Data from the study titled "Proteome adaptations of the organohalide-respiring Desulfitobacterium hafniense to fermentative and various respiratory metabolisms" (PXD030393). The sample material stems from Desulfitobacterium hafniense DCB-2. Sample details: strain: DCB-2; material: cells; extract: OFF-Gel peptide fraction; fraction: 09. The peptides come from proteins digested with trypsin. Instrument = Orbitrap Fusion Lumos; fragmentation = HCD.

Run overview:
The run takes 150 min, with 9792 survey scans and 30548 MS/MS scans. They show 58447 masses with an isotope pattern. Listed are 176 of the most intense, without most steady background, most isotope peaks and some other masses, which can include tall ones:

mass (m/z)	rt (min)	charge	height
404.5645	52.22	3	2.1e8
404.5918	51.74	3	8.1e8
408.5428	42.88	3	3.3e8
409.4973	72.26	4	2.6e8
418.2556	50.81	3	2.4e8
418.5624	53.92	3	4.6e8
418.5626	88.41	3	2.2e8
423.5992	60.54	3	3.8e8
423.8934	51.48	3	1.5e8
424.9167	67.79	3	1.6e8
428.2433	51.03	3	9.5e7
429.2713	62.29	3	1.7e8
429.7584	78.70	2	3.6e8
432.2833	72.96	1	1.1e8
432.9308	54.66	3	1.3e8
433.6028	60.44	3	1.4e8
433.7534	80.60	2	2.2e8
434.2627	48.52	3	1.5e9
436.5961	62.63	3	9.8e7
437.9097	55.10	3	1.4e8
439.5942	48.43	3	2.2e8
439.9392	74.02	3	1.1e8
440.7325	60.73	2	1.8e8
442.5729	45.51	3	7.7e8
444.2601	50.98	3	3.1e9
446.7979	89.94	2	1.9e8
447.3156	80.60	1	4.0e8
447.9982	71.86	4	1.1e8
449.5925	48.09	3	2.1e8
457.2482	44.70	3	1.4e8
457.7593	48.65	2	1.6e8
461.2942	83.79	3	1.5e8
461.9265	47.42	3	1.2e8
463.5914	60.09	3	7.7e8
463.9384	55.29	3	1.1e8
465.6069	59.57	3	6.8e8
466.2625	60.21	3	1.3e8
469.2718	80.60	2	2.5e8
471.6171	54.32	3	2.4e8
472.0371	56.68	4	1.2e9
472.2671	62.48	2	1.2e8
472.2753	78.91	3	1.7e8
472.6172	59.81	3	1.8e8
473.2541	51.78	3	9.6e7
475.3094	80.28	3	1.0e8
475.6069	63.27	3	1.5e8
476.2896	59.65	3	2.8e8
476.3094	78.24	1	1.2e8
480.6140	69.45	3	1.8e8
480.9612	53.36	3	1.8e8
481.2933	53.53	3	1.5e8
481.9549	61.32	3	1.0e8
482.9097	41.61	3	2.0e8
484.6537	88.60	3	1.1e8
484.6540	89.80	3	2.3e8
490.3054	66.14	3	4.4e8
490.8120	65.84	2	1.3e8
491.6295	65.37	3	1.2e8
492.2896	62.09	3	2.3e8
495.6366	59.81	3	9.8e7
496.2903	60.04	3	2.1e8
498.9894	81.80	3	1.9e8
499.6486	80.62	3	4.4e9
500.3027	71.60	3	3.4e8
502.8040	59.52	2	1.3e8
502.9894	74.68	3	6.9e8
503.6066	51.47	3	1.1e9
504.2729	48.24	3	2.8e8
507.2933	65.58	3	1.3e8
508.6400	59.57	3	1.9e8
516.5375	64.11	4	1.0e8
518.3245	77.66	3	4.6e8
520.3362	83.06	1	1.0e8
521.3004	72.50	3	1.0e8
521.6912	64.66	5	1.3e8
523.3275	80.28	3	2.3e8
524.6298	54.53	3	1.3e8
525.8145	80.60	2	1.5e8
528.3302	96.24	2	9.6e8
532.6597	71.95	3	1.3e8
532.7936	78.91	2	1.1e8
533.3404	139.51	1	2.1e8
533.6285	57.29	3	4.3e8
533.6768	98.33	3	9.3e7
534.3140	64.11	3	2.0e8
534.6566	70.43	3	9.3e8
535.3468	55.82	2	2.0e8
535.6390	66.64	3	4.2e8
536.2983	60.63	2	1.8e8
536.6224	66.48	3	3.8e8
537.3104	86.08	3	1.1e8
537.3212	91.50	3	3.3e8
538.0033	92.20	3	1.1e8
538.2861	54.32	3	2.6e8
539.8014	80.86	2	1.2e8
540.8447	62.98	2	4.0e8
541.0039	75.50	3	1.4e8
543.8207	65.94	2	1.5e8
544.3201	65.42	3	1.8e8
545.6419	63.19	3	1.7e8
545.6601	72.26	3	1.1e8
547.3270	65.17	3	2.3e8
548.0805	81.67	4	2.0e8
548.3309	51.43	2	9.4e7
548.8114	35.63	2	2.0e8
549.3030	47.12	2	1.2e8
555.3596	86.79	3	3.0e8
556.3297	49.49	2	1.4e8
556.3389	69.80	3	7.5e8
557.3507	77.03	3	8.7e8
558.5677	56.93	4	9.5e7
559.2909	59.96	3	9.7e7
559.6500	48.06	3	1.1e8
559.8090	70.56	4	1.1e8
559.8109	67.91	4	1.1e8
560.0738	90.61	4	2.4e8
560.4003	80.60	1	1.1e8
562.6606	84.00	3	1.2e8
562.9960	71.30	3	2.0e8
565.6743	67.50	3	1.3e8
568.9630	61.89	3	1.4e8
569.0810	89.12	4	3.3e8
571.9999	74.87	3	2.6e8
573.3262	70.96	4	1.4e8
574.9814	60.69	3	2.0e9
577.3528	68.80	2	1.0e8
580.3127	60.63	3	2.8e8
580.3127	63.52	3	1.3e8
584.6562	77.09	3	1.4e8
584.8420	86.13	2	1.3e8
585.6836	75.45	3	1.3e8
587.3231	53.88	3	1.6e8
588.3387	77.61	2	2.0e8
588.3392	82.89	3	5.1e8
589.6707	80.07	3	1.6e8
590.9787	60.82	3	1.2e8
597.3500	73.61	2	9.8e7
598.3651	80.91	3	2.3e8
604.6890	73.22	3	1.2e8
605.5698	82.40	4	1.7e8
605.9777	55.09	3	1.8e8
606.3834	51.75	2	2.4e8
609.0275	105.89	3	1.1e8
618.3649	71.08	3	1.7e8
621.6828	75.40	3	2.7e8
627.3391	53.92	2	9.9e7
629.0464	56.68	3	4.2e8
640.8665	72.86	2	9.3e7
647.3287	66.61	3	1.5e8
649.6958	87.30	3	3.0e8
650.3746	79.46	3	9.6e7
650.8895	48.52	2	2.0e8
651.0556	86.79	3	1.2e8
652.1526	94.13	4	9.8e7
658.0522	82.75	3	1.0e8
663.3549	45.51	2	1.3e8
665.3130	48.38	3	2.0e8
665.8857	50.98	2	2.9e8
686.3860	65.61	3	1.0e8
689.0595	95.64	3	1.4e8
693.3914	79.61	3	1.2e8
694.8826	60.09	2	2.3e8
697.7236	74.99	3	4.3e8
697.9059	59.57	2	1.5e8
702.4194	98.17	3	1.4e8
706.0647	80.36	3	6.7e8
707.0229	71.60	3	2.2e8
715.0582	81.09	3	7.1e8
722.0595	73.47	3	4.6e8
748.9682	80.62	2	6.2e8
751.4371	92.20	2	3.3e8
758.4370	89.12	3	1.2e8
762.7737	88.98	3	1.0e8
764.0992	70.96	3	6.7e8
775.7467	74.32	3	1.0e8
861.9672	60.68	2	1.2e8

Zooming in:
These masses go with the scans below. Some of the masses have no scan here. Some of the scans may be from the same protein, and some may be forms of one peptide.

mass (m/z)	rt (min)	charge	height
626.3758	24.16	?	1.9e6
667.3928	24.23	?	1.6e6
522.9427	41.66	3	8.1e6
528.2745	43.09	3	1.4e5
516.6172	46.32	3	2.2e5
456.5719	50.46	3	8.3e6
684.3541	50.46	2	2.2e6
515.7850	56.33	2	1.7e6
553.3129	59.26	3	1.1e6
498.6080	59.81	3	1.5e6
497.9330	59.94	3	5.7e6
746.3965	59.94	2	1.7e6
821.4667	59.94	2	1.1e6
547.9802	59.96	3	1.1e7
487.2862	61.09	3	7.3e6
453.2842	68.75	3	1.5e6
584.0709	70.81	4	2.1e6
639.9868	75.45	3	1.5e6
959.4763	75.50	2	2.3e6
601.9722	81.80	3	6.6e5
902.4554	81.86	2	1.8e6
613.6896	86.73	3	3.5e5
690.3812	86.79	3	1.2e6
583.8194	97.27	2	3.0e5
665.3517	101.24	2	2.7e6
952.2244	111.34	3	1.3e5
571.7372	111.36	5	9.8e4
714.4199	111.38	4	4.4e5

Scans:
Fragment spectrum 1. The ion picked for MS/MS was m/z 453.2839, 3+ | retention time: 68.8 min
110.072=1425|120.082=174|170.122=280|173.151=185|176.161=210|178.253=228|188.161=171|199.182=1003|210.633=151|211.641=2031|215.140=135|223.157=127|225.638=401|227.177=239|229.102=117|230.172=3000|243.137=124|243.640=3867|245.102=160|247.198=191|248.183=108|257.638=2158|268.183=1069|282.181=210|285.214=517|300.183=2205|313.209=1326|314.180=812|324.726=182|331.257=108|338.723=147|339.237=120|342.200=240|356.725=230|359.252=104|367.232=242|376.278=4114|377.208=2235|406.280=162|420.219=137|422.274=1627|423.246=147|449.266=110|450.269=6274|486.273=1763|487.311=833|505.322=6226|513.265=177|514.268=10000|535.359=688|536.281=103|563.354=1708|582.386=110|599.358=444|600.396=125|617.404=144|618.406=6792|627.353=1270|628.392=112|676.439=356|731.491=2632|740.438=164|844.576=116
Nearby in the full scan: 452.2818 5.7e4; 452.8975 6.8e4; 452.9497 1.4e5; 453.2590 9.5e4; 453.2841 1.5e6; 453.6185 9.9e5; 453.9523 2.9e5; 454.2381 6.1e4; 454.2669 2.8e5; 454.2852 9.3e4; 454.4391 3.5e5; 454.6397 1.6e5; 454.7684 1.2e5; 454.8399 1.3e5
Annotation: 376.278 y1, 505.322 y2, 618.406 y3, 731.491 y4, 844.576 y5, 377.208 b1, 514.268 b2, 257.638 b2(2+), 627.353 b3, 314.180 b3(2+), 740.438 b4, 359.252 y1-NH3, 487.311 y2-H2O, 600.396 y3-H2O, 450.269 b2-CH4SO, 563.354 b3-CH4SO, 676.439 b4-CH4SO, 486.273 a2, 599.358 a3, 199.182 II-CO internal, 215.140 IE-CO internal, 227.177 II internal, 243.137 IE internal, 110.072 imm. H, 230.172 tag ion
Call: [TMT6plex]-M[Oxidation]HIIIEK[TMT6plex]
Assignment confidence: near certain, 99%
Source protein: GCN5-related N-acetyltransferase (Dhaf_2092, B8FRZ0)

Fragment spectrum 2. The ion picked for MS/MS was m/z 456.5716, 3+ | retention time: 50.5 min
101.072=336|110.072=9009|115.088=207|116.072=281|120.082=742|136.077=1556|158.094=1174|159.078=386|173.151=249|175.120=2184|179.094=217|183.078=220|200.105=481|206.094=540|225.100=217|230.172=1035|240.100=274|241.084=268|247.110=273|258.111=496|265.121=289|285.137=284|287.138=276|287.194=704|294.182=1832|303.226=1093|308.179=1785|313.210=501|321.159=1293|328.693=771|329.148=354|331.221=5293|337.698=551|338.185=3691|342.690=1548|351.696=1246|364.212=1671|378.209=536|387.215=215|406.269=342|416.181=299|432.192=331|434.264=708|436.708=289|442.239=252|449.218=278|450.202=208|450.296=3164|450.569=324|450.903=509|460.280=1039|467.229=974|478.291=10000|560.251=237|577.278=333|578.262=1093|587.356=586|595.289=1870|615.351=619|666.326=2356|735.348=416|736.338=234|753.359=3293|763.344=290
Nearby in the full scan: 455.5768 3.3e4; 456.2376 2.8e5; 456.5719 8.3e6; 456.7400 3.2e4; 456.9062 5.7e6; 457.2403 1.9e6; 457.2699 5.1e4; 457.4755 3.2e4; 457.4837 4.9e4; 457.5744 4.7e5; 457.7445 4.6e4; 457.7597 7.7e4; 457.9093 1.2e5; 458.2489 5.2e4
Annotation: 175.120 y1, 338.185 y2, 467.229 y3, 595.289 y4, 666.326 y5, 753.359 y6, 331.221 b1, 478.291 b2, 615.351 b3, 308.179 b3(2+), 351.696 b4(2+), 387.215 b5(2+), 158.094 y1-NH3, 321.159 y2-NH3, 449.218 y3-H2O, 450.202 y3-NH3, 577.278 y4-H2O, 578.262 y4-NH3, 735.348 y6-H2O, 736.338 y6-NH3, 436.708 y7-H2O(2+), 460.280 b2-H2O, 342.690 b4-H2O(2+), 378.209 b5-H2O(2+), 442.239 b6-H2O(2+), 303.226 a1, 450.296 a2, 587.356 a3, 450.569 precursor-H2O(3+), 159.078 SA internal, 200.105 AQ internal, 225.100 HS internal, 240.100 QE-H2O internal, 258.111 QE internal, 285.137 FH internal, 287.138 SAQ internal, 329.148 AQE internal, 416.181 SAQE internal, 101.072 imm. Q, 110.072 imm. H, 120.082 imm. F, 136.077 imm. Y, 230.172 tag ion, 450.903 precursor-H2O(3+) iso1
Call: [TMT6plex]-TFHSAQEYR
Assignment confidence: near certain, 99%
Source protein: Putative anti-sigma regulatory factor, serine/threonine protein kinase (Dhaf_4432, B8FVN5)

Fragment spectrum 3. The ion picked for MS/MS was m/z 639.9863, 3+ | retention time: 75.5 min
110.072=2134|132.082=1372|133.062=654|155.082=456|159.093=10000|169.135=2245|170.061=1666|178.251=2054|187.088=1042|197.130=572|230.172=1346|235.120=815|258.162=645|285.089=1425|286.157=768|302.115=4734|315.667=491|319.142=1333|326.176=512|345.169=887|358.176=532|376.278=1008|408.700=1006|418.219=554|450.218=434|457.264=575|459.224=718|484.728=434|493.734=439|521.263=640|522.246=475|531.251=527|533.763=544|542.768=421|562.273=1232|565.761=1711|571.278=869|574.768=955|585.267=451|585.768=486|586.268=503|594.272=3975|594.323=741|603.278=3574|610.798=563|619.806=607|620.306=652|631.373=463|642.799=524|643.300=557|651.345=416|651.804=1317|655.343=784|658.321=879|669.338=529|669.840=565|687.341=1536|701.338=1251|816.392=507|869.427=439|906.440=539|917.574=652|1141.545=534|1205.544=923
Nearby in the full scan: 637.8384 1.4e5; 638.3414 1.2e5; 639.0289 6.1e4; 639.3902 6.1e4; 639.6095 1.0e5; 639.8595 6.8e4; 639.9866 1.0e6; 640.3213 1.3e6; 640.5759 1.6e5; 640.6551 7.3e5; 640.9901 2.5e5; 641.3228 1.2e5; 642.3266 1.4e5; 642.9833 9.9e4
Annotation: 133.062 y1, 319.142 y2, 521.263 b3, 658.321 b4, 358.176 b5(2+), 816.392 b6, 408.700 b6(2+), 459.224 b7(2+), 531.251 b9(2+), 574.768 b10(2+), 1205.544 b11, 603.278 b11(2+), 651.804 b12(2+), 701.338 b13(2+), 302.115 y2-NH3, 457.264 b3-CH4SO, 594.323 b4-CH4SO, 651.345 b5-CH4SO, 450.218 b7-H2O(2+), 493.734 b8-H2O(2+), 522.246 b9-H2O(2+), 565.761 b10-H2O(2+), 1141.545 b11-CH4SO, 594.272 b11-H2O(2+), 642.799 b12-H2O(2+), 155.082 GP internal, 169.135 PV-CO internal, 197.130 PV internal, 258.162 VW-CO internal, 286.157 VW internal, 110.072 imm. H, 159.093 imm. W, 230.172 tag ion, 643.300 b12-H2O(2+) iso1
Call: [TMT6plex]-GSM[Oxidation]HGTTSGSGPVVVWN
Assignment confidence: near certain, 98%
Source protein: Mycofactocin maturase MftC (Dhaf_3352, B8G2M0)

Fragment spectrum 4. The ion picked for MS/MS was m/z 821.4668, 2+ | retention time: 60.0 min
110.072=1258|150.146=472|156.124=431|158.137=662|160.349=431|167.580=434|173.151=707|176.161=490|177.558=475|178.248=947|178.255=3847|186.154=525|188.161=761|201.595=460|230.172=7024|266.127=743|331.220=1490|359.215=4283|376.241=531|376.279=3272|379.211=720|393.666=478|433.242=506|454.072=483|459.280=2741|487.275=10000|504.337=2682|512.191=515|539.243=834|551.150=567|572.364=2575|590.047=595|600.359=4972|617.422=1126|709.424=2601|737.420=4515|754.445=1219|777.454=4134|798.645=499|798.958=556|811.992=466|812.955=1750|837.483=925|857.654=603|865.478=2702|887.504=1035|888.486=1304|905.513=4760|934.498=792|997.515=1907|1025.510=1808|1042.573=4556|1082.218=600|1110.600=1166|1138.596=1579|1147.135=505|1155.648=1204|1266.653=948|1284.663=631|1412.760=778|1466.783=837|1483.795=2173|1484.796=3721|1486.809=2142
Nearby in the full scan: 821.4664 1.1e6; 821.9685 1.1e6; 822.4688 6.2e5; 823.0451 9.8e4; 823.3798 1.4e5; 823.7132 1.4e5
Annotation: 376.279 y1, 504.337 y2, 617.422 y3, 777.454 y4, 905.513 y5, 1042.573 y6, 1155.648 y7, 359.215 b1, 487.275 b2, 600.359 b3, 737.420 b4, 865.478 b5, 433.242 b5(2+), 1025.510 b6, 1138.596 b7, 1266.653 b8, 888.486 y5-NH3, 331.220 a1, 459.280 a2, 572.364 a3, 709.424 a4, 837.483 a5, 997.515 a6, 1110.600 a7, 812.955 precursor-NH3(2+), 266.127 HQ internal, 379.211 QLH internal, 539.243 LHQC[Carbamidomethyl] internal, 110.072 imm. H, 230.172 tag ion
Call: [TMT6plex]-EQLHQC[Carbamidomethyl]LQK[TMT6plex]
Assignment confidence: near certain, 99%
Source protein: Putative anti-sigma regulatory factor, serine/threonine protein kinase (Dhaf_4432, B8FVN5)

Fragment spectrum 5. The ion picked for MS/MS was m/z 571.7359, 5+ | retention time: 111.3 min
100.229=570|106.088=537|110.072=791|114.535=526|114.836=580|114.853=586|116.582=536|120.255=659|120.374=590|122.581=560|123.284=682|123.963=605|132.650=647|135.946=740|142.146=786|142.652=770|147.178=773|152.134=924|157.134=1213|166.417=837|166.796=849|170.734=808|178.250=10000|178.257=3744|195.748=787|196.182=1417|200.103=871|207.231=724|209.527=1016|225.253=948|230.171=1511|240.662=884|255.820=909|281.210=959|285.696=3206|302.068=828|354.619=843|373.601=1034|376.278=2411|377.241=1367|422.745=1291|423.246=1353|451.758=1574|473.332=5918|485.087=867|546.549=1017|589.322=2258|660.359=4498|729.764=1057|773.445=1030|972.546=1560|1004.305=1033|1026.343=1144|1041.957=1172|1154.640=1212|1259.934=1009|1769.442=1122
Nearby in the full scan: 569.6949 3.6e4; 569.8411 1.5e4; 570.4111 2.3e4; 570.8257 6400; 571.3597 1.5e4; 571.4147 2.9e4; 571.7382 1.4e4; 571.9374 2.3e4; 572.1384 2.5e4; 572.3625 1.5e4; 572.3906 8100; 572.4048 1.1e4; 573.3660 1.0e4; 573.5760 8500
Annotation: 376.278 y1, 473.332 y2, 285.696 y3(2+), 377.241 b1, 589.322 b3, 660.359 b4, 773.445 b5, 972.546 b8, 200.103 AGA internal, 110.072 imm. H, 230.171 tag ion
Call: [TMT6plex]-FPDALAGAALAAQNNHPIVLAPPK[TMT6plex]
Assignment confidence: very likely, 90%
Source protein: Glycoside hydrolase family 18 (Dhaf_4489, B8FWJ2)

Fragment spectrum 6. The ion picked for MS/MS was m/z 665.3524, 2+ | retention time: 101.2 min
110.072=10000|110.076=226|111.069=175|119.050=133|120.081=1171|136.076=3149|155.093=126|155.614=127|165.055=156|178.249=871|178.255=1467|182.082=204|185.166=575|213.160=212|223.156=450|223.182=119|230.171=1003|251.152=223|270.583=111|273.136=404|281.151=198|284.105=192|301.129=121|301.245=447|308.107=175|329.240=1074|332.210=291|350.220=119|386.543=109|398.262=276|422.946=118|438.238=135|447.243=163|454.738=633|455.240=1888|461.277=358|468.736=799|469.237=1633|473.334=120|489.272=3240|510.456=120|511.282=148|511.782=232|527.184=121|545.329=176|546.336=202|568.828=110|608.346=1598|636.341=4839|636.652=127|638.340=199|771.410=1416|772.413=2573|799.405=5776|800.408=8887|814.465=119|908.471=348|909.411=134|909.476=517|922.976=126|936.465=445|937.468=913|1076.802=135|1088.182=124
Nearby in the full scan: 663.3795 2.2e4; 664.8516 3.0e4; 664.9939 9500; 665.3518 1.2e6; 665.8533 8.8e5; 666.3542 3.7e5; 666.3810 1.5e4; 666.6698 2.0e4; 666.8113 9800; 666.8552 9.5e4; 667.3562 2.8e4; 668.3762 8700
Annotation: 182.082 y1, 281.151 y2, 329.240 b1, 489.272 b2, 636.341 b3, 799.405 b4, 936.465 b5, 468.736 b5(2+), 301.245 a1, 461.277 a2, 608.346 a3, 771.410 a4, 908.471 a5, 185.166 LV-CO internal, 213.160 LV internal, 223.156 HL-CO internal, 251.152 HL internal, 273.136 YH-CO internal, 301.129 YH internal, 308.107 C[Carbamidomethyl]F internal, 350.220 HLV internal, 110.072 imm. H, 120.081 imm. F, 136.076 imm. Y, 230.171 tag ion
Call: [TMT6plex]-VC[Carbamidomethyl]FYHLVY
Assignment confidence: near certain, 99%
Source protein: Mycofactocin maturase MftC (Dhaf_3352, B8G2M0)

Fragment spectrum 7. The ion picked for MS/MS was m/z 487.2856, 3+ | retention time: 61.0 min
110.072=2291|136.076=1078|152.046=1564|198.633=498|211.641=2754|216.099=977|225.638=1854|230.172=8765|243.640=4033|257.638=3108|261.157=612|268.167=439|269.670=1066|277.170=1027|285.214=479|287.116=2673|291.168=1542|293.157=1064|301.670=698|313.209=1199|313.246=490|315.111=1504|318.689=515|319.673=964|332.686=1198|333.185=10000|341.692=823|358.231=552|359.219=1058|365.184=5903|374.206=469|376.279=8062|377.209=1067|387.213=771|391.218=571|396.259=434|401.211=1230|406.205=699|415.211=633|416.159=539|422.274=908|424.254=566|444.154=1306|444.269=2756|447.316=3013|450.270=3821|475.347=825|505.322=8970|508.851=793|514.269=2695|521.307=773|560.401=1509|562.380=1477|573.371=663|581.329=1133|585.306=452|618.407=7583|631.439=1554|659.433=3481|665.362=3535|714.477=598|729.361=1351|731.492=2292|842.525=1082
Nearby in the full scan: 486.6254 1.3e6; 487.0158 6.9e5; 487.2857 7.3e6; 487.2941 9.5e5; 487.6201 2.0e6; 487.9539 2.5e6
Annotation: 376.279 y1, 447.316 y2, 560.401 y3, 631.439 y4, 444.269 b2, 581.329 b3, 291.168 b3(2+), 341.692 b4(2+), 415.211 b5(2+), 714.477 y5-CH4SO, 332.686 b4-H2O(2+), 406.205 b5-H2O(2+), 110.072 imm. H, 230.172 tag ion
Call: [TMT6plex]-VN[Deamidated]HTM[Oxidation]ALAK[TMT6plex]
Assignment confidence: near certain, 98%
Source protein: C_GCAxxG_C_C family protein (Dhaf_1199, B8G142)

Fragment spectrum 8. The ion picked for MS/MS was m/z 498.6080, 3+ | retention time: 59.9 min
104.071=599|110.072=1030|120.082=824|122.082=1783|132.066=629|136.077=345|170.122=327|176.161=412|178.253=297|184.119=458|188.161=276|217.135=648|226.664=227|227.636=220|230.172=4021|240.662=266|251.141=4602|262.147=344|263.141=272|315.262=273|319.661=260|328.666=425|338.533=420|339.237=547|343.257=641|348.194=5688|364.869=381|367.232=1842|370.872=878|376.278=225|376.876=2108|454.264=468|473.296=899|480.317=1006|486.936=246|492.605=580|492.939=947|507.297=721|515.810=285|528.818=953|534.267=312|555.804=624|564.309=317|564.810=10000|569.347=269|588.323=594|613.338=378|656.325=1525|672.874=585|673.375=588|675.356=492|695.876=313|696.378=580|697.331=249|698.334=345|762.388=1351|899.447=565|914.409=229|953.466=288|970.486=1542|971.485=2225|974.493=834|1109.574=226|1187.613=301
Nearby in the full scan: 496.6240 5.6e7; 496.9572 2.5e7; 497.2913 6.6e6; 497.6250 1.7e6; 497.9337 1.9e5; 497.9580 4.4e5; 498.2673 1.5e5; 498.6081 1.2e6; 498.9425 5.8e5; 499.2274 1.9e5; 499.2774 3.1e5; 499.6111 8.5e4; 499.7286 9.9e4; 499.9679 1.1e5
Annotation: no ion series assigned
Call: not identified

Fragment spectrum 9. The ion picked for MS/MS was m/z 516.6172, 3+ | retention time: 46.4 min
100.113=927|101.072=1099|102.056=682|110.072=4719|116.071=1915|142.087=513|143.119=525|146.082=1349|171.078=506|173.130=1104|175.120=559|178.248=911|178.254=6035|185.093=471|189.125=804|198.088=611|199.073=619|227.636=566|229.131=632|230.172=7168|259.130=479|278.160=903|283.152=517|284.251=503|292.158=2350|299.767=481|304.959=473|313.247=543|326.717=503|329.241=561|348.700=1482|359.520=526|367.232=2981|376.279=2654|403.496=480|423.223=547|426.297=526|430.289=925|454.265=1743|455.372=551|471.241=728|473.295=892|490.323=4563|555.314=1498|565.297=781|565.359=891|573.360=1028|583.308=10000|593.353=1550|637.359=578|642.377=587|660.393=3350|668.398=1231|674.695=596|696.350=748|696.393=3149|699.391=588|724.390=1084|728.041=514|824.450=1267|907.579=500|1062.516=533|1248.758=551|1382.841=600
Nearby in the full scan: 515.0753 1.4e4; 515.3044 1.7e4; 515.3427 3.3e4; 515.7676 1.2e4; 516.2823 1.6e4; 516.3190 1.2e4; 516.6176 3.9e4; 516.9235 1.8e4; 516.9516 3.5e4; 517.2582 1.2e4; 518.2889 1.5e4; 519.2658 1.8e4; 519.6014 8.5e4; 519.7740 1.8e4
Annotation: 376.279 y1, 490.323 y2, 637.359 y3, 724.390 y4, 367.232 b1, 454.265 b2, 227.636 b2(2+), 583.308 b3, 292.158 b3(2+), 696.393 b4, 348.700 b4(2+), 824.450 b5, 473.295 y2-NH3, 573.360 y3-CH4SO, 660.393 y4-CH4SO, 565.297 b3-H2O, 283.152 b3-H2O(2+), 555.314 a3, 668.398 a4, 101.072 imm. Q, 102.056 imm. E, 110.072 imm. H, 230.172 tag ion
Call: [TMT6plex]-HSELQSM[Oxidation]NK[TMT6plex]
Assignment confidence: near certain, 99%
Source protein: Glycoside hydrolase family 18 (Dhaf_4489, B8FWJ2)

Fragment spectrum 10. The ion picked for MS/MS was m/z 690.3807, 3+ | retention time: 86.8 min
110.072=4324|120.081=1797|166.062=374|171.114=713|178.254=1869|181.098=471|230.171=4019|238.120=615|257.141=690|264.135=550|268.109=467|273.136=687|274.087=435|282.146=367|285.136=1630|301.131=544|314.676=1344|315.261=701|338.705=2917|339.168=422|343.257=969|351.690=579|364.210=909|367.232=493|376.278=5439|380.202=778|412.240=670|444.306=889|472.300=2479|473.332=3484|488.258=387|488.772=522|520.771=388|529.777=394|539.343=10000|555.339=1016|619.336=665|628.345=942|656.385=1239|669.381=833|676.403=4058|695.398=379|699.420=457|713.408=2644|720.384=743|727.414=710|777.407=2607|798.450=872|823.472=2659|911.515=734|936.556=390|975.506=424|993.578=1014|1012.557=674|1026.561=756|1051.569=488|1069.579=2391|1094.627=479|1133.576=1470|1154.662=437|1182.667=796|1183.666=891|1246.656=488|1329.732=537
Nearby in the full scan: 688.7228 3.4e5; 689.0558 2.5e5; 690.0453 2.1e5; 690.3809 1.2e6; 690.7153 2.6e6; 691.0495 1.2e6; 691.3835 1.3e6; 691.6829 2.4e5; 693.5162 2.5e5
Annotation: 376.278 y1, 539.343 y2, 676.403 y3, 338.705 y3(2+), 823.472 y4, 412.240 y4(2+), 936.556 y5, 993.578 y6, 1094.627 y7, 343.257 b1, 472.300 b2, 619.336 b3, 720.384 b4, 777.407 b5, 975.506 b7, 1133.576 b9, 1246.656 b10, 555.339 b3-CH4SO, 656.385 b4-CH4SO, 713.408 b5-CH4SO, 911.515 b7-CH4SO, 1012.557 b8-CH4SO, 1069.579 b9-CH4SO, 1182.667 b10-CH4SO, 1329.732 b11-CH4SO, 315.261 a1, 444.306 a2, 171.114 GI internal, 257.141 FH-CO internal, 273.136 HY-CO internal, 285.136 FH internal, 301.131 HY internal, 110.072 imm. H, 120.081 imm. F, 230.171 tag ion, 1183.666 b10-CH4SO iso1
Call: [TMT6plex]-LEM[Oxidation]TGPTTGIFHYK[TMT6plex]
Assignment confidence: near certain, 99%
Source protein: Uncharacterized protein (Dhaf_0752, B8FW30)

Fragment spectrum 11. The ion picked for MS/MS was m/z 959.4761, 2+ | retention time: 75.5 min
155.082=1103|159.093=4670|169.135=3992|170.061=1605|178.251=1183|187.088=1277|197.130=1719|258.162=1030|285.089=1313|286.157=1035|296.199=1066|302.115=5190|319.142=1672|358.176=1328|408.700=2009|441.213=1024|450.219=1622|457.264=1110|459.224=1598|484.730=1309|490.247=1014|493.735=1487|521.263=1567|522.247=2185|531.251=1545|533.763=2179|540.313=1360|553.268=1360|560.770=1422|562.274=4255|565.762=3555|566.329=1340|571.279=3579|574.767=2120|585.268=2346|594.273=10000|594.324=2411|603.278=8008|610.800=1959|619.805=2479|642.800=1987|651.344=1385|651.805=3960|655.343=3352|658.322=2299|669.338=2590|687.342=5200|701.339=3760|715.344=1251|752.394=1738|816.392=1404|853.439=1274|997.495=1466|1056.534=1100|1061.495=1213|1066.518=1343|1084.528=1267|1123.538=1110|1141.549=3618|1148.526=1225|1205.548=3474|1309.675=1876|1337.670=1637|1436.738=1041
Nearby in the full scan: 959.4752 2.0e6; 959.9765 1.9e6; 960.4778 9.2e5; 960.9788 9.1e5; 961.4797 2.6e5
The same neutral mass as scan 3, in a different charge state and at about the same time. Recurring here: that scan's b6, b9(2+), b10(2+), b11, b11(2+), b12(2+), b13(2+) and y2.
Annotation: 319.142 y2, 521.263 b3, 658.322 b4, 715.344 b5, 816.392 b6, 1061.495 b9, 531.251 b9(2+), 1148.526 b10, 574.767 b10(2+), 1205.548 b11, 603.278 b11(2+), 651.805 b12(2+), 701.339 b13(2+), 302.115 y2-NH3, 457.264 b3-CH4SO, 594.324 b4-CH4SO, 651.344 b5-CH4SO, 752.394 b6-CH4SO, 853.439 b7-CH4SO, 493.735 b8-H2O(2+), 997.495 b9-CH4SO, 522.247 b9-H2O(2+), 1084.528 b10-CH4SO, 565.762 b10-H2O(2+), 1141.549 b11-CH4SO, 594.273 b11-H2O(2+), 642.800 b12-H2O(2+), 1337.670 b13-CH4SO, 1436.738 b14-CH4SO, 155.082 GP internal, 169.135 PV-CO internal, 197.130 PV internal, 258.162 VW-CO internal, 286.157 VW internal, 296.199 PVV internal, 159.093 imm. W
Call: [TMT6plex]-GSM[Oxidation]HGTTSGSGPVVVWN
Assignment confidence: near certain, 98%
Source protein: Mycofactocin maturase MftC (Dhaf_3352, B8G2M0)

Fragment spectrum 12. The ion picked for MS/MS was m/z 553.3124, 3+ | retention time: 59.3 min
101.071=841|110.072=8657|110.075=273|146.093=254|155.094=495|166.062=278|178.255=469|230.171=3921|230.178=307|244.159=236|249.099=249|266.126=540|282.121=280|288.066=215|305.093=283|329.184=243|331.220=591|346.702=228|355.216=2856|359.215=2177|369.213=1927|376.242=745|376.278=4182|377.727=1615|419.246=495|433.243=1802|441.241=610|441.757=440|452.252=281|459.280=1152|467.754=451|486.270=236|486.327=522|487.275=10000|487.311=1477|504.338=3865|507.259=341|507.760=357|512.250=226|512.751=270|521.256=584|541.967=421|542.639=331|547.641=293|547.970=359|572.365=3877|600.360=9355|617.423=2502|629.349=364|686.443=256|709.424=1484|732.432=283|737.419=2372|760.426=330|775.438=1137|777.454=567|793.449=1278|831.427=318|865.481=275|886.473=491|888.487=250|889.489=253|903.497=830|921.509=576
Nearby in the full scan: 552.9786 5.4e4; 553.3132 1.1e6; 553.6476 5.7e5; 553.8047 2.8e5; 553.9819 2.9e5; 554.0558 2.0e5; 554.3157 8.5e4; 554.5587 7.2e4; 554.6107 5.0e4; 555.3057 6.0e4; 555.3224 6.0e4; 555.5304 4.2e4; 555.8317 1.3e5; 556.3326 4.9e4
Annotation: no ion series assigned
Call: unassigned

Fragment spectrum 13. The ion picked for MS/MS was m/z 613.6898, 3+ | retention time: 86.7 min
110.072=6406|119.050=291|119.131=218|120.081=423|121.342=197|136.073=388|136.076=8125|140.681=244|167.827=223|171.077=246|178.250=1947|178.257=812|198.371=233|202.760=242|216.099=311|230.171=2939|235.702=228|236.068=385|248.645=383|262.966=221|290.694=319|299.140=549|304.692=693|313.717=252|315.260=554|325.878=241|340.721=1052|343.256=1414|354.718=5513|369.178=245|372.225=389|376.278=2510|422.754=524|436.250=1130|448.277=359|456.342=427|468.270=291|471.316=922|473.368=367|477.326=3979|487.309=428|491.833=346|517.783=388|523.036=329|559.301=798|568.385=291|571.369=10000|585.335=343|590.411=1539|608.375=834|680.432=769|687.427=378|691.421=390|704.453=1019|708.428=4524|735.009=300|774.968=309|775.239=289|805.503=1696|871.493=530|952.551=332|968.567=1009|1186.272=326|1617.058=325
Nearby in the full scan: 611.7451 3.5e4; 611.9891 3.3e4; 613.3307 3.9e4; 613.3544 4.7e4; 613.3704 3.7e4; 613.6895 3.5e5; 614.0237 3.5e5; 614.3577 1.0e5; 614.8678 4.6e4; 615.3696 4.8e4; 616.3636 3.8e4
Annotation: 376.278 y1, 477.326 y2, 590.411 y3, 704.453 y4, 805.503 y5, 968.567 y6, 343.256 b1, 456.342 b2, 571.369 b3, 708.428 b4, 354.718 b4(2+), 871.493 b5, 436.250 b5(2+), 517.783 b6(2+), 687.427 y4-NH3, 559.301 b7-H2O(2+), 315.260 a1, 680.432 a4, 216.099 TN internal, 110.072 imm. H, 136.076 imm. Y, 230.171 tag ion
Call: [TMT6plex]-LLDHYYTNITK[TMT6plex]
Assignment confidence: near certain, 99%
Source protein: Uncharacterized protein (Dhaf_0752, B8FW30)

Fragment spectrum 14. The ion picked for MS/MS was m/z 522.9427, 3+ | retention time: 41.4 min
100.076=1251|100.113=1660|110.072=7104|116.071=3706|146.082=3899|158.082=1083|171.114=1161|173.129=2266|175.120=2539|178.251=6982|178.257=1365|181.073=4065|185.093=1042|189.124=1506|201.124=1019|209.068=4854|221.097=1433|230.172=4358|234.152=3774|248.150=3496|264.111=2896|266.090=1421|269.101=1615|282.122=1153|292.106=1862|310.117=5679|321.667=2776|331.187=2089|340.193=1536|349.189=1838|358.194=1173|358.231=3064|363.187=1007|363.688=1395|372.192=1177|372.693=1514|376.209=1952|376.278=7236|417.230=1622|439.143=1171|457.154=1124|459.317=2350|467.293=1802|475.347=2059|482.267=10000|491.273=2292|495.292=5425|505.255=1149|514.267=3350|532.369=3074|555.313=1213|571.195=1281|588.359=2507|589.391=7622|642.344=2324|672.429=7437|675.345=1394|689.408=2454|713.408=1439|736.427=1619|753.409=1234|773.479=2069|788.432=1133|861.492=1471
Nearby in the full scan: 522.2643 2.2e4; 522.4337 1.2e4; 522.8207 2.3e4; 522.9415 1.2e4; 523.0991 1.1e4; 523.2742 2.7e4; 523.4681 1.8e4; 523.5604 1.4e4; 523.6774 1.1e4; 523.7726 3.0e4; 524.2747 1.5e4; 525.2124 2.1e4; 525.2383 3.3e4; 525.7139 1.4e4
Annotation: 376.278 y1, 753.409 y4, 358.231 b2, 495.292 b3, 248.150 b3(2+), 321.667 b4(2+), 372.192 b5(2+), 459.317 y2-CH4SO, 588.359 y3-CH4SO, 689.408 y4-CH4SO, 861.492 y6-CH4SO, 363.187 b5-H2O(2+), 467.293 a3, 110.072 imm. H, 230.172 tag ion
Call: [TMT6plex]-AGHM[Oxidation]TATEM[Oxidation]K[TMT6plex]
Assignment confidence: toss-up, 50%
Next best: another sequence or form - toss-up, 50%
Source protein: S-adenosylmethionine decarboxylase proenzyme (speH, B8G2N3), if the peptide is right

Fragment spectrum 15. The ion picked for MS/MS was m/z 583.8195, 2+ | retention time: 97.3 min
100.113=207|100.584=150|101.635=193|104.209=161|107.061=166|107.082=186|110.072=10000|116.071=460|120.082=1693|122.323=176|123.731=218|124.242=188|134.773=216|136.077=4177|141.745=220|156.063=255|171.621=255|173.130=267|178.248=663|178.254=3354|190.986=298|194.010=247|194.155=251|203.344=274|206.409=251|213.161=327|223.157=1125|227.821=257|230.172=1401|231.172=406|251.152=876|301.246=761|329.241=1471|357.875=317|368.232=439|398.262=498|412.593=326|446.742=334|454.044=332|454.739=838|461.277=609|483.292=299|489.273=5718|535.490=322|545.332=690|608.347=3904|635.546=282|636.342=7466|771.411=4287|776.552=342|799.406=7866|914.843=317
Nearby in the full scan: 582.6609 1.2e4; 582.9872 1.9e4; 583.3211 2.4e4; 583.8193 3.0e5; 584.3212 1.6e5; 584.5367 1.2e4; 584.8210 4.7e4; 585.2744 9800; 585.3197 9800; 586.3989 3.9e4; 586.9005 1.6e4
Against scan 6, this peptide measures about 163.07 Da lighter. Recurring here: that scan's b1, b2, b3 and b4.
Annotation: 231.172 y2, 368.232 y3, 329.241 b1, 489.273 b2, 636.342 b3, 799.406 b4, 213.161 y2-H2O, 301.246 a1, 461.277 a2, 608.347 a3, 771.411 a4, 223.157 HL-CO internal, 251.152 HL internal, 110.072 imm. H, 120.082 imm. F, 136.077 imm. Y, 230.172 tag ion
Call: [TMT6plex]-VC[Carbamidomethyl]FYHLV
Assignment confidence: likely, 80%
Next best: another sequence or form - long shot, 20%
Source protein: Mycofactocin maturase MftC (Dhaf_3352, B8G2M0), if the peptide is right

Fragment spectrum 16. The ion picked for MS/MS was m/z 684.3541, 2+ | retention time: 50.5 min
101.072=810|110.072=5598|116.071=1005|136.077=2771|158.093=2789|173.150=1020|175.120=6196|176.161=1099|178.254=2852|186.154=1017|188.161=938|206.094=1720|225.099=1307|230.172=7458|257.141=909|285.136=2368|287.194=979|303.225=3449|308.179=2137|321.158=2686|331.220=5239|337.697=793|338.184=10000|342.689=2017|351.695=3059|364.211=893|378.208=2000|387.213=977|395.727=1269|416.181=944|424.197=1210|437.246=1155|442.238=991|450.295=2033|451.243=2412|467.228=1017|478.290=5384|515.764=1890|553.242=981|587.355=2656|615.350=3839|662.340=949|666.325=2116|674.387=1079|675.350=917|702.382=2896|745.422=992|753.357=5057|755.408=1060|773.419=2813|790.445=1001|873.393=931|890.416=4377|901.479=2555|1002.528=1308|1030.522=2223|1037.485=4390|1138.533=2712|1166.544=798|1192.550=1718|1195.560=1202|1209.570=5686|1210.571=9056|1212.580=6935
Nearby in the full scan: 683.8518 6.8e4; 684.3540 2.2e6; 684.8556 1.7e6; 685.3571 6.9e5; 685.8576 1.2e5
Same neutral mass as scan 2, in a different charge state and at about the same time. The peaks in common include that scan's b3, b4(2+), b5(2+), y1, y2, y3, y5 and y6.
Annotation: 175.120 y1, 338.184 y2, 467.228 y3, 666.325 y5, 753.357 y6, 890.416 y7, 1037.485 y8, 331.220 b1, 478.290 b2, 615.350 b3, 702.382 b4, 351.695 b4(2+), 773.419 b5, 387.213 b5(2+), 901.479 b6, 451.243 b6(2+), 1030.522 b7, 515.764 b7(2+), 158.093 y1-NH3, 321.158 y2-NH3, 873.393 y7-NH3, 342.689 b4-H2O(2+), 755.408 b5-H2O, 378.208 b5-H2O(2+), 442.238 b6-H2O(2+), 303.225 a1, 450.295 a2, 587.355 a3, 674.387 a4, 745.422 a5, 1002.528 a7, 675.350 precursor-H2O(2+), 225.099 HS internal, 257.141 FH-CO internal, 285.136 FH internal, 416.181 SAQE internal, 424.197 HSAQ internal, 101.072 imm. Q, 110.072 imm. H, 136.077 imm. Y, 230.172 tag ion
Call: [TMT6plex]-TFHSAQEYR
Assignment confidence: near certain, 99%
Source protein: Putative anti-sigma regulatory factor, serine/threonine protein kinase (Dhaf_4432, B8FVN5)

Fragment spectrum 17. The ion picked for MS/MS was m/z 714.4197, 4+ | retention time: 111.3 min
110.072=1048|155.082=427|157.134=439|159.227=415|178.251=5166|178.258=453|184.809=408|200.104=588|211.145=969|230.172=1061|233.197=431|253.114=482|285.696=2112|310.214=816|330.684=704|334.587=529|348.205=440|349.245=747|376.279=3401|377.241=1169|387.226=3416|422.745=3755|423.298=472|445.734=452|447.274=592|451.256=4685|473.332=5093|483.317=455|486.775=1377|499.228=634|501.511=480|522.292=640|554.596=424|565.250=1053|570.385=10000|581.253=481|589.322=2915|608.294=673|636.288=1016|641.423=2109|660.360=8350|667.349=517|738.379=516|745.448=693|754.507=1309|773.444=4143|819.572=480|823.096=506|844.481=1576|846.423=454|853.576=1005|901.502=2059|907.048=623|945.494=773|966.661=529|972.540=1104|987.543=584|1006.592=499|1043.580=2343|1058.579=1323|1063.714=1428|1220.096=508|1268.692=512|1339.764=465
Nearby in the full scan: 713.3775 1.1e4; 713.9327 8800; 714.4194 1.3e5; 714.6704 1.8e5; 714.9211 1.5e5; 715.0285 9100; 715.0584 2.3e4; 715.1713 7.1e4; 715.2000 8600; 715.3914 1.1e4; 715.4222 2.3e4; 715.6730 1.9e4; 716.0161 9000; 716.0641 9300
The same neutral mass as scan 5, at another charge and at about the same time. The peaks in common include that scan's b1, b3, b4, b5, b8, y1, y2 and y3(2+).
Annotation: 376.279 y1, 473.332 y2, 570.385 y3, 285.696 y3(2+), 641.423 y4, 754.507 y5, 853.576 y6, 966.661 y7, 1063.714 y8, 377.241 b1, 589.322 b3, 660.360 b4, 773.444 b5, 844.481 b6, 901.502 b7, 972.540 b8, 1043.580 b9, 349.245 a1, 745.448 a5, 200.104 AQ internal, 211.145 PI internal, 310.214 PIV internal, 348.205 HPI internal, 423.298 PIVL internal, 447.274 HPIV internal, 110.072 imm. H, 230.172 tag ion
Call: [TMT6plex]-FPDALAGAALAAQNNHPIVLAPPK[TMT6plex]
Assignment confidence: near certain, 99%
Source protein: Glycoside hydrolase family 18 (Dhaf_4489, B8FWJ2)

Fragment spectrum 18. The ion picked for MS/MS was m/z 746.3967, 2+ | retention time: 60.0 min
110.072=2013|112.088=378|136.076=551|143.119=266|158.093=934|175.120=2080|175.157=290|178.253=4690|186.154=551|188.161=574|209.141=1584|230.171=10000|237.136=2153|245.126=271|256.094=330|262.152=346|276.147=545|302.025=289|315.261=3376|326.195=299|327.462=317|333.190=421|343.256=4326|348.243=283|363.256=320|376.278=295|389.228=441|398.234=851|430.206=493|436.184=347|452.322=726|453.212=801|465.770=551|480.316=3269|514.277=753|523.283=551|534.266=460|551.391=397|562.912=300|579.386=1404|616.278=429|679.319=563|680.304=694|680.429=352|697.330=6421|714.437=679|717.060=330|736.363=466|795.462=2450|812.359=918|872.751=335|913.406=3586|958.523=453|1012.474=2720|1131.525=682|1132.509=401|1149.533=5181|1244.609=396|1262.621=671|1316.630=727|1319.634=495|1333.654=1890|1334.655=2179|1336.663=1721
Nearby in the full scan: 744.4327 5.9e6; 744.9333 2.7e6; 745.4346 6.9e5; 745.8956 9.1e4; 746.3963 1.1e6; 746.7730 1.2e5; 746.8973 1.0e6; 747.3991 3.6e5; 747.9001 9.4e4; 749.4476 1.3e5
Annotation: 175.120 y1, 262.152 y2, 333.190 y3, 534.266 y5, 697.330 y6, 812.359 y7, 913.406 y8, 1012.474 y9, 1149.533 y10, 343.256 b1, 480.316 b2, 579.386 b3, 680.429 b4, 795.462 b5, 398.234 b5(2+), 958.523 b6, 523.283 b7(2+), 158.093 y1-NH3, 245.126 y2-NH3, 430.206 y4-NH3, 679.319 y6-H2O, 680.304 y6-NH3, 1131.525 y10-H2O, 1132.509 y10-NH3, 389.228 b5-H2O(2+), 514.277 b7-H2O(2+), 315.261 a1, 452.322 a2, 551.391 a3, 209.141 HV-CO internal, 237.136 HV internal, 436.184 YSNA internal, 453.212 HVTD internal, 110.072 imm. H, 112.088 imm. R-NH3, 136.076 imm. Y, 230.171 tag ion
Call: [TMT6plex]-IHVTDYSNASR
Assignment confidence: near certain, 99%
Source protein: Glycerol kinase (glpK, B8FXS7)

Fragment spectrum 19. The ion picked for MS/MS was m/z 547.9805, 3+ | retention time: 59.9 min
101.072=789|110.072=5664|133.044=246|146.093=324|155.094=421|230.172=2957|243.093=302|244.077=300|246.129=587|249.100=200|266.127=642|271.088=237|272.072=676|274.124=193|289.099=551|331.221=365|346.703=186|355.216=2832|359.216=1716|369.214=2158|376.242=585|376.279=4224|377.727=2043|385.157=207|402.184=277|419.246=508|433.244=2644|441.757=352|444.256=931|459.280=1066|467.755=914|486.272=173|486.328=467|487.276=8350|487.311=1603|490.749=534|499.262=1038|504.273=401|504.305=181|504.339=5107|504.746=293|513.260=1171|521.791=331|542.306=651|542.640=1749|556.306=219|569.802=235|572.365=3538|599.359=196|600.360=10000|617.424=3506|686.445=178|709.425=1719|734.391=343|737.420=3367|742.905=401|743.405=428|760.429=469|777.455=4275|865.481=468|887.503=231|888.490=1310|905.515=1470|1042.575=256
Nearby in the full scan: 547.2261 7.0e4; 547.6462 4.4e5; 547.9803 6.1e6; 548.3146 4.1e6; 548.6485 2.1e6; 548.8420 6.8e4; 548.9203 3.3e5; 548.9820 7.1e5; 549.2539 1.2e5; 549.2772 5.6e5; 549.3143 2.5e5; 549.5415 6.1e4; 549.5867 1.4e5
Same neutral mass as scan 4, at another charge and at about the same time. Shared peaks include scan 4's b5, b5(2+), y1, y2, y3, y4, y5 and y6.
Annotation: 376.279 y1, 504.339 y2, 617.424 y3, 777.455 y4, 905.515 y5, 1042.575 y6, 521.791 y6(2+), 359.216 b1, 487.276 b2, 600.360 b3, 737.420 b4, 369.214 b4(2+), 865.481 b5, 433.244 b5(2+), 513.260 b6(2+), 569.802 b7(2+), 486.328 y2-H2O, 487.311 y2-NH3, 760.429 y4-NH3, 888.490 y5-NH3, 504.746 b6-NH3(2+), 331.221 a1, 459.280 a2, 572.365 a3, 709.425 a4, 542.306 precursor-NH3(3+), 246.129 C[Carbamidomethyl]L-CO internal, 266.127 HQ internal, 274.124 C[Carbamidomethyl]L internal, 289.099 QC[Carbamidomethyl] internal, 402.184 QC[Carbamidomethyl]L internal, 101.072 imm. Q, 110.072 imm. H, 133.044 imm. C(cam), 230.172 tag ion
Call: [TMT6plex]-EQLHQC[Carbamidomethyl]LQK[TMT6plex]
Assignment confidence: near certain, 99%
Source protein: Putative anti-sigma regulatory factor, serine/threonine protein kinase (Dhaf_4432, B8FVN5)

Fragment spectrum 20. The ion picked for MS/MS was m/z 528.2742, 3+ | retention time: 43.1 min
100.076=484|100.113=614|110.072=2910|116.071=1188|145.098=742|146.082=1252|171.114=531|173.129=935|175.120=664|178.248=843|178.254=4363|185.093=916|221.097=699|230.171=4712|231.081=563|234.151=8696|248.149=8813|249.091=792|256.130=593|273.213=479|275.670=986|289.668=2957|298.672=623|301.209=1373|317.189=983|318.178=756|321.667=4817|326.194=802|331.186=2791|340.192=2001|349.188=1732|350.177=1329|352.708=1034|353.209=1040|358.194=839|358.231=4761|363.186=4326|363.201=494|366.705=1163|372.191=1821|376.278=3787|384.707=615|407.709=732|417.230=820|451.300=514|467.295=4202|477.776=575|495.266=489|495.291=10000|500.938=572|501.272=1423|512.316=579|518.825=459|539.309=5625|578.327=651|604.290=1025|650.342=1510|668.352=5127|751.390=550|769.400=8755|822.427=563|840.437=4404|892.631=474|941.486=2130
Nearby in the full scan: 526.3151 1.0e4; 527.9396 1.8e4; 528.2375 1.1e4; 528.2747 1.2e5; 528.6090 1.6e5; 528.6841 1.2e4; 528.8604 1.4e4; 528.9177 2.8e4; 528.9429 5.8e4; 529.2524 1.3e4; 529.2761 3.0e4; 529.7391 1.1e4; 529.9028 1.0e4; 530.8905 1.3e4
Annotation: 376.278 y1, 539.309 y2, 668.352 y3, 769.400 y4, 840.437 y5, 941.486 y6, 301.209 b1, 358.231 b2, 495.291 b3, 248.149 b3(2+), 321.667 b4(2+), 372.191 b5(2+), 407.709 b6(2+), 650.342 y3-H2O, 751.390 y4-H2O, 822.427 y5-H2O, 604.290 y8-H2O(2+), 578.327 b4-CH4SO, 363.186 b5-H2O(2+), 273.213 a1, 467.295 a3, 221.097 M[Oxidation]T-CO internal, 231.081 M[Oxidation]T-H2O internal, 249.091 M[Oxidation]T internal, 110.072 imm. H, 230.171 tag ion
Call: [TMT6plex]-AGHM[Oxidation]TATEM[Dioxidation]K[TMT6plex]
Assignment confidence: very likely, 90%
Source protein: S-adenosylmethionine decarboxylase proenzyme (speH, B8G2N3)

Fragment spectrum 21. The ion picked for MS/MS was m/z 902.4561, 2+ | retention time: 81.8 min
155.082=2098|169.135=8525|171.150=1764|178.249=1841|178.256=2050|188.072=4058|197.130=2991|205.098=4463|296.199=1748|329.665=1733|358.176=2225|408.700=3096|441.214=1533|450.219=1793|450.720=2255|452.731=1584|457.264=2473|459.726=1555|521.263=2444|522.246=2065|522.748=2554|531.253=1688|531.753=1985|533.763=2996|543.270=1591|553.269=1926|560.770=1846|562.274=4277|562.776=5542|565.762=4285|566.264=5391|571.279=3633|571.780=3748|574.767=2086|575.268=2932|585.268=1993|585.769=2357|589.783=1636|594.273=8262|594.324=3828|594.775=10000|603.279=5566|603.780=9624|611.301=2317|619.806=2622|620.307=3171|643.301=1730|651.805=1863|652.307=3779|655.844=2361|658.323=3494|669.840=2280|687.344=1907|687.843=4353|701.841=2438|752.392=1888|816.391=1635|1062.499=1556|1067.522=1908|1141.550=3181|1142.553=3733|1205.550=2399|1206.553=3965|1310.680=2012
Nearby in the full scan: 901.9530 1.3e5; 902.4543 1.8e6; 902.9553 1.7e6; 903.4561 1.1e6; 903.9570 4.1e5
Against scan 3, the neutral mass is about 114.04 Da lighter. Shared peaks include scan 3's b3, b4, b6, b9(2+), b10(2+), b11, b11(2+) and b12(2+). Shifted by that mass: scan 3's y2 to 205.098 (y1 here).
Annotation: 205.098 y1, 521.263 b3, 658.323 b4, 816.391 b6, 531.253 b9(2+), 574.767 b10(2+), 1205.550 b11, 603.279 b11(2+), 651.805 b12(2+), 457.264 b3-CH4SO, 594.324 b4-CH4SO, 752.392 b6-CH4SO, 522.246 b9-H2O(2+), 565.762 b10-H2O(2+), 1141.550 b11-CH4SO, 594.273 b11-H2O(2+), 296.199 PVV internal, 522.748 b9-H2O(2+) iso1, 531.753 b9(2+) iso1, 566.264 b10-H2O(2+) iso1, 575.268 b10(2+) iso1, 594.775 b11-H2O(2+) iso1, 1142.553 b11-CH4SO iso1
Call: [TMT6plex]-GSM[Oxidation]HGTTSGSGPVVVW
Assignment confidence: near certain, 98%
Source protein: Mycofactocin maturase MftC (Dhaf_3352, B8G2M0)

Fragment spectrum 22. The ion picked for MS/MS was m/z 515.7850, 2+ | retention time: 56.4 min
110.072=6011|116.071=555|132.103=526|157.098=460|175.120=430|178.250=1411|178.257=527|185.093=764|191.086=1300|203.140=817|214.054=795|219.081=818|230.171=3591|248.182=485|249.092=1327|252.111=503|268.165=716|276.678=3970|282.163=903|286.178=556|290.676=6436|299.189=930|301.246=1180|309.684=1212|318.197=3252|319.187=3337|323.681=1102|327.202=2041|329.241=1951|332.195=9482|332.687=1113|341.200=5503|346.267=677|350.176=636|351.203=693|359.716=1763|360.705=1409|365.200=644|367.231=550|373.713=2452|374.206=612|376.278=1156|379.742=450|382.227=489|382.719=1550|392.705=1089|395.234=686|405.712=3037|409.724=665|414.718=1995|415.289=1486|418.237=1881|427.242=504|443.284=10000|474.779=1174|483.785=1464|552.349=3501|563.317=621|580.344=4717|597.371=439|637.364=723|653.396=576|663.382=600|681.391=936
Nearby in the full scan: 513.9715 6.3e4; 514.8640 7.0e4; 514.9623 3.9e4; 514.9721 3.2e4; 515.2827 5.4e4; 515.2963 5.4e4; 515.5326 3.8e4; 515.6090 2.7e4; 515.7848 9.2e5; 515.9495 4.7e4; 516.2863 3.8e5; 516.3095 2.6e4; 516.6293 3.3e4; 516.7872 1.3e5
Annotation: 132.103 y1, 203.140 y2, 350.176 y3, 329.241 b1, 443.284 b2, 580.344 b3, 681.391 b4, 341.200 b4(2+), 414.718 b5(2+), 286.178 y3-CH4SO, 563.317 b3-NH3, 663.382 b4-H2O, 332.195 b4-H2O(2+), 332.687 b4-NH3(2+), 405.712 b5-H2O(2+), 301.246 a1, 415.289 a2, 552.349 a3, 653.396 a4, 483.785 precursor-CH4SO(2+), 191.086 M[Oxidation]A-CO internal, 219.081 M[Oxidation]A internal, 249.092 TM[Oxidation] internal, 252.111 NH internal, 110.072 imm. H, 230.171 tag ion
Call: [TMT6plex]-VNHTM[Oxidation]AL
Assignment confidence: near certain, 99%
Source protein: C_GCAxxG_C_C family protein (Dhaf_1199, B8G142)

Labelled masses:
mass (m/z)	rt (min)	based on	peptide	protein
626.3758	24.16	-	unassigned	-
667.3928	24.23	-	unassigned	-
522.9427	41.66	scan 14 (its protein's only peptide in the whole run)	[TMT6plex]-AGHM[Oxidation]TATEM[Oxidation]K[TMT6plex] (uncertain)	speH, if the peptide is right (rests on one peptide)
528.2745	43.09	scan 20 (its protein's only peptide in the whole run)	[TMT6plex]-AGHM[Oxidation]TATEM[Dioxidation]K[TMT6plex]	speH (rests on one peptide)
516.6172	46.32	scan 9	[TMT6plex]-HSELQSM[Oxidation]NK[TMT6plex]	Glycoside hydrolase family 18 (B8FWJ2)
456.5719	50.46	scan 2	[TMT6plex]-TFHSAQEYR	Putative anti-sigma regulatory factor, serine/threonine protein kinase (B8FVN5)
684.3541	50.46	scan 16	[TMT6plex]-TFHSAQEYR	Putative anti-sigma regulatory factor, serine/threonine protein kinase (B8FVN5)
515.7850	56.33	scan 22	[TMT6plex]-VNHTM[Oxidation]AL	C_GCAxxG_C_C family protein (B8G142)
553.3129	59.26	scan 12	unassigned	-
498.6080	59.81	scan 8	unassigned	-
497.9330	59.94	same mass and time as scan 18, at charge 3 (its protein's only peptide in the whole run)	[TMT6plex]-IHVTDYSNASR	glpK (rests on one peptide)
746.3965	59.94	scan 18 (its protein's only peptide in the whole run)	[TMT6plex]-IHVTDYSNASR	glpK (rests on one peptide)
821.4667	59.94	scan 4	[TMT6plex]-EQLHQC[Carbamidomethyl]LQK[TMT6plex]	Putative anti-sigma regulatory factor, serine/threonine protein kinase (B8FVN5)
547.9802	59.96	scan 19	[TMT6plex]-EQLHQC[Carbamidomethyl]LQK[TMT6plex]	Putative anti-sigma regulatory factor, serine/threonine protein kinase (B8FVN5)
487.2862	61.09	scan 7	[TMT6plex]-VN[Deamidated]HTM[Oxidation]ALAK[TMT6plex]	C_GCAxxG_C_C family protein (B8G142)
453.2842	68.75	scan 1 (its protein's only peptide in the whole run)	[TMT6plex]-M[Oxidation]HIIIEK[TMT6plex]	GCN5-related N-acetyltransferase (B8FRZ0) (rests on one peptide)
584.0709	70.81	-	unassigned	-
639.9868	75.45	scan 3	[TMT6plex]-GSM[Oxidation]HGTTSGSGPVVVWN	Mycofactocin maturase MftC (B8G2M0)
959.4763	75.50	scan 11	[TMT6plex]-GSM[Oxidation]HGTTSGSGPVVVWN	Mycofactocin maturase MftC (B8G2M0)
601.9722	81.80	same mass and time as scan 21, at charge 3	[TMT6plex]-GSM[Oxidation]HGTTSGSGPVVVW	Mycofactocin maturase MftC (B8G2M0)
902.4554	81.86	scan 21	[TMT6plex]-GSM[Oxidation]HGTTSGSGPVVVW	Mycofactocin maturase MftC (B8G2M0)
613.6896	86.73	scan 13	[TMT6plex]-LLDHYYTNITK[TMT6plex]	Uncharacterized protein (B8FW30)
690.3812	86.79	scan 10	[TMT6plex]-LEM[Oxidation]TGPTTGIFHYK[TMT6plex]	Uncharacterized protein (B8FW30)
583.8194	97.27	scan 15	[TMT6plex]-VC[Carbamidomethyl]FYHLV (uncertain)	Mycofactocin maturase MftC (B8G2M0), if the peptide is right
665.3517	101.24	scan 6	[TMT6plex]-VC[Carbamidomethyl]FYHLVY	Mycofactocin maturase MftC (B8G2M0)
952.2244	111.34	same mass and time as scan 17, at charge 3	[TMT6plex]-FPDALAGAALAAQNNHPIVLAPPK[TMT6plex]	Glycoside hydrolase family 18 (B8FWJ2)
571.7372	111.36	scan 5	[TMT6plex]-FPDALAGAALAAQNNHPIVLAPPK[TMT6plex]	Glycoside hydrolase family 18 (B8FWJ2)
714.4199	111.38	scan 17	[TMT6plex]-FPDALAGAALAAQNNHPIVLAPPK[TMT6plex]	Glycoside hydrolase family 18 (B8FWJ2)

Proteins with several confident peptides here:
- Scans 2, 4, 16 and 19: 2 peptides of Putative anti-sigma regulatory factor, serine/threonine protein kinase (Dhaf_4432, B8FVN5). These scans cover residues 9-17 and 21-29 of its 149 residues.
- Scans 3, 6, 11 and 21: 3 peptides of Mycofactocin maturase MftC (Dhaf_3352, B8G2M0). These scans cover residues 26-42 and 206-213 of its 391 residues. Scan 15 may belong here too.
- Scans 5, 9 and 17: 2 peptides of Glycoside hydrolase family 18 (Dhaf_4489, B8FWJ2). These scans cover residues 275-298 and 487-495 of its 688 residues.
- Scans 7 and 22: 2 peptides of C_GCAxxG_C_C family protein (Dhaf_1199, B8G142). These scans cover residues 96-104 of its 160 residues.
- Scans 10 and 13: 2 peptides of Uncharacterized protein (Dhaf_0752, B8FW30). These scans cover residues 48-61 and 278-288 of its 600 residues.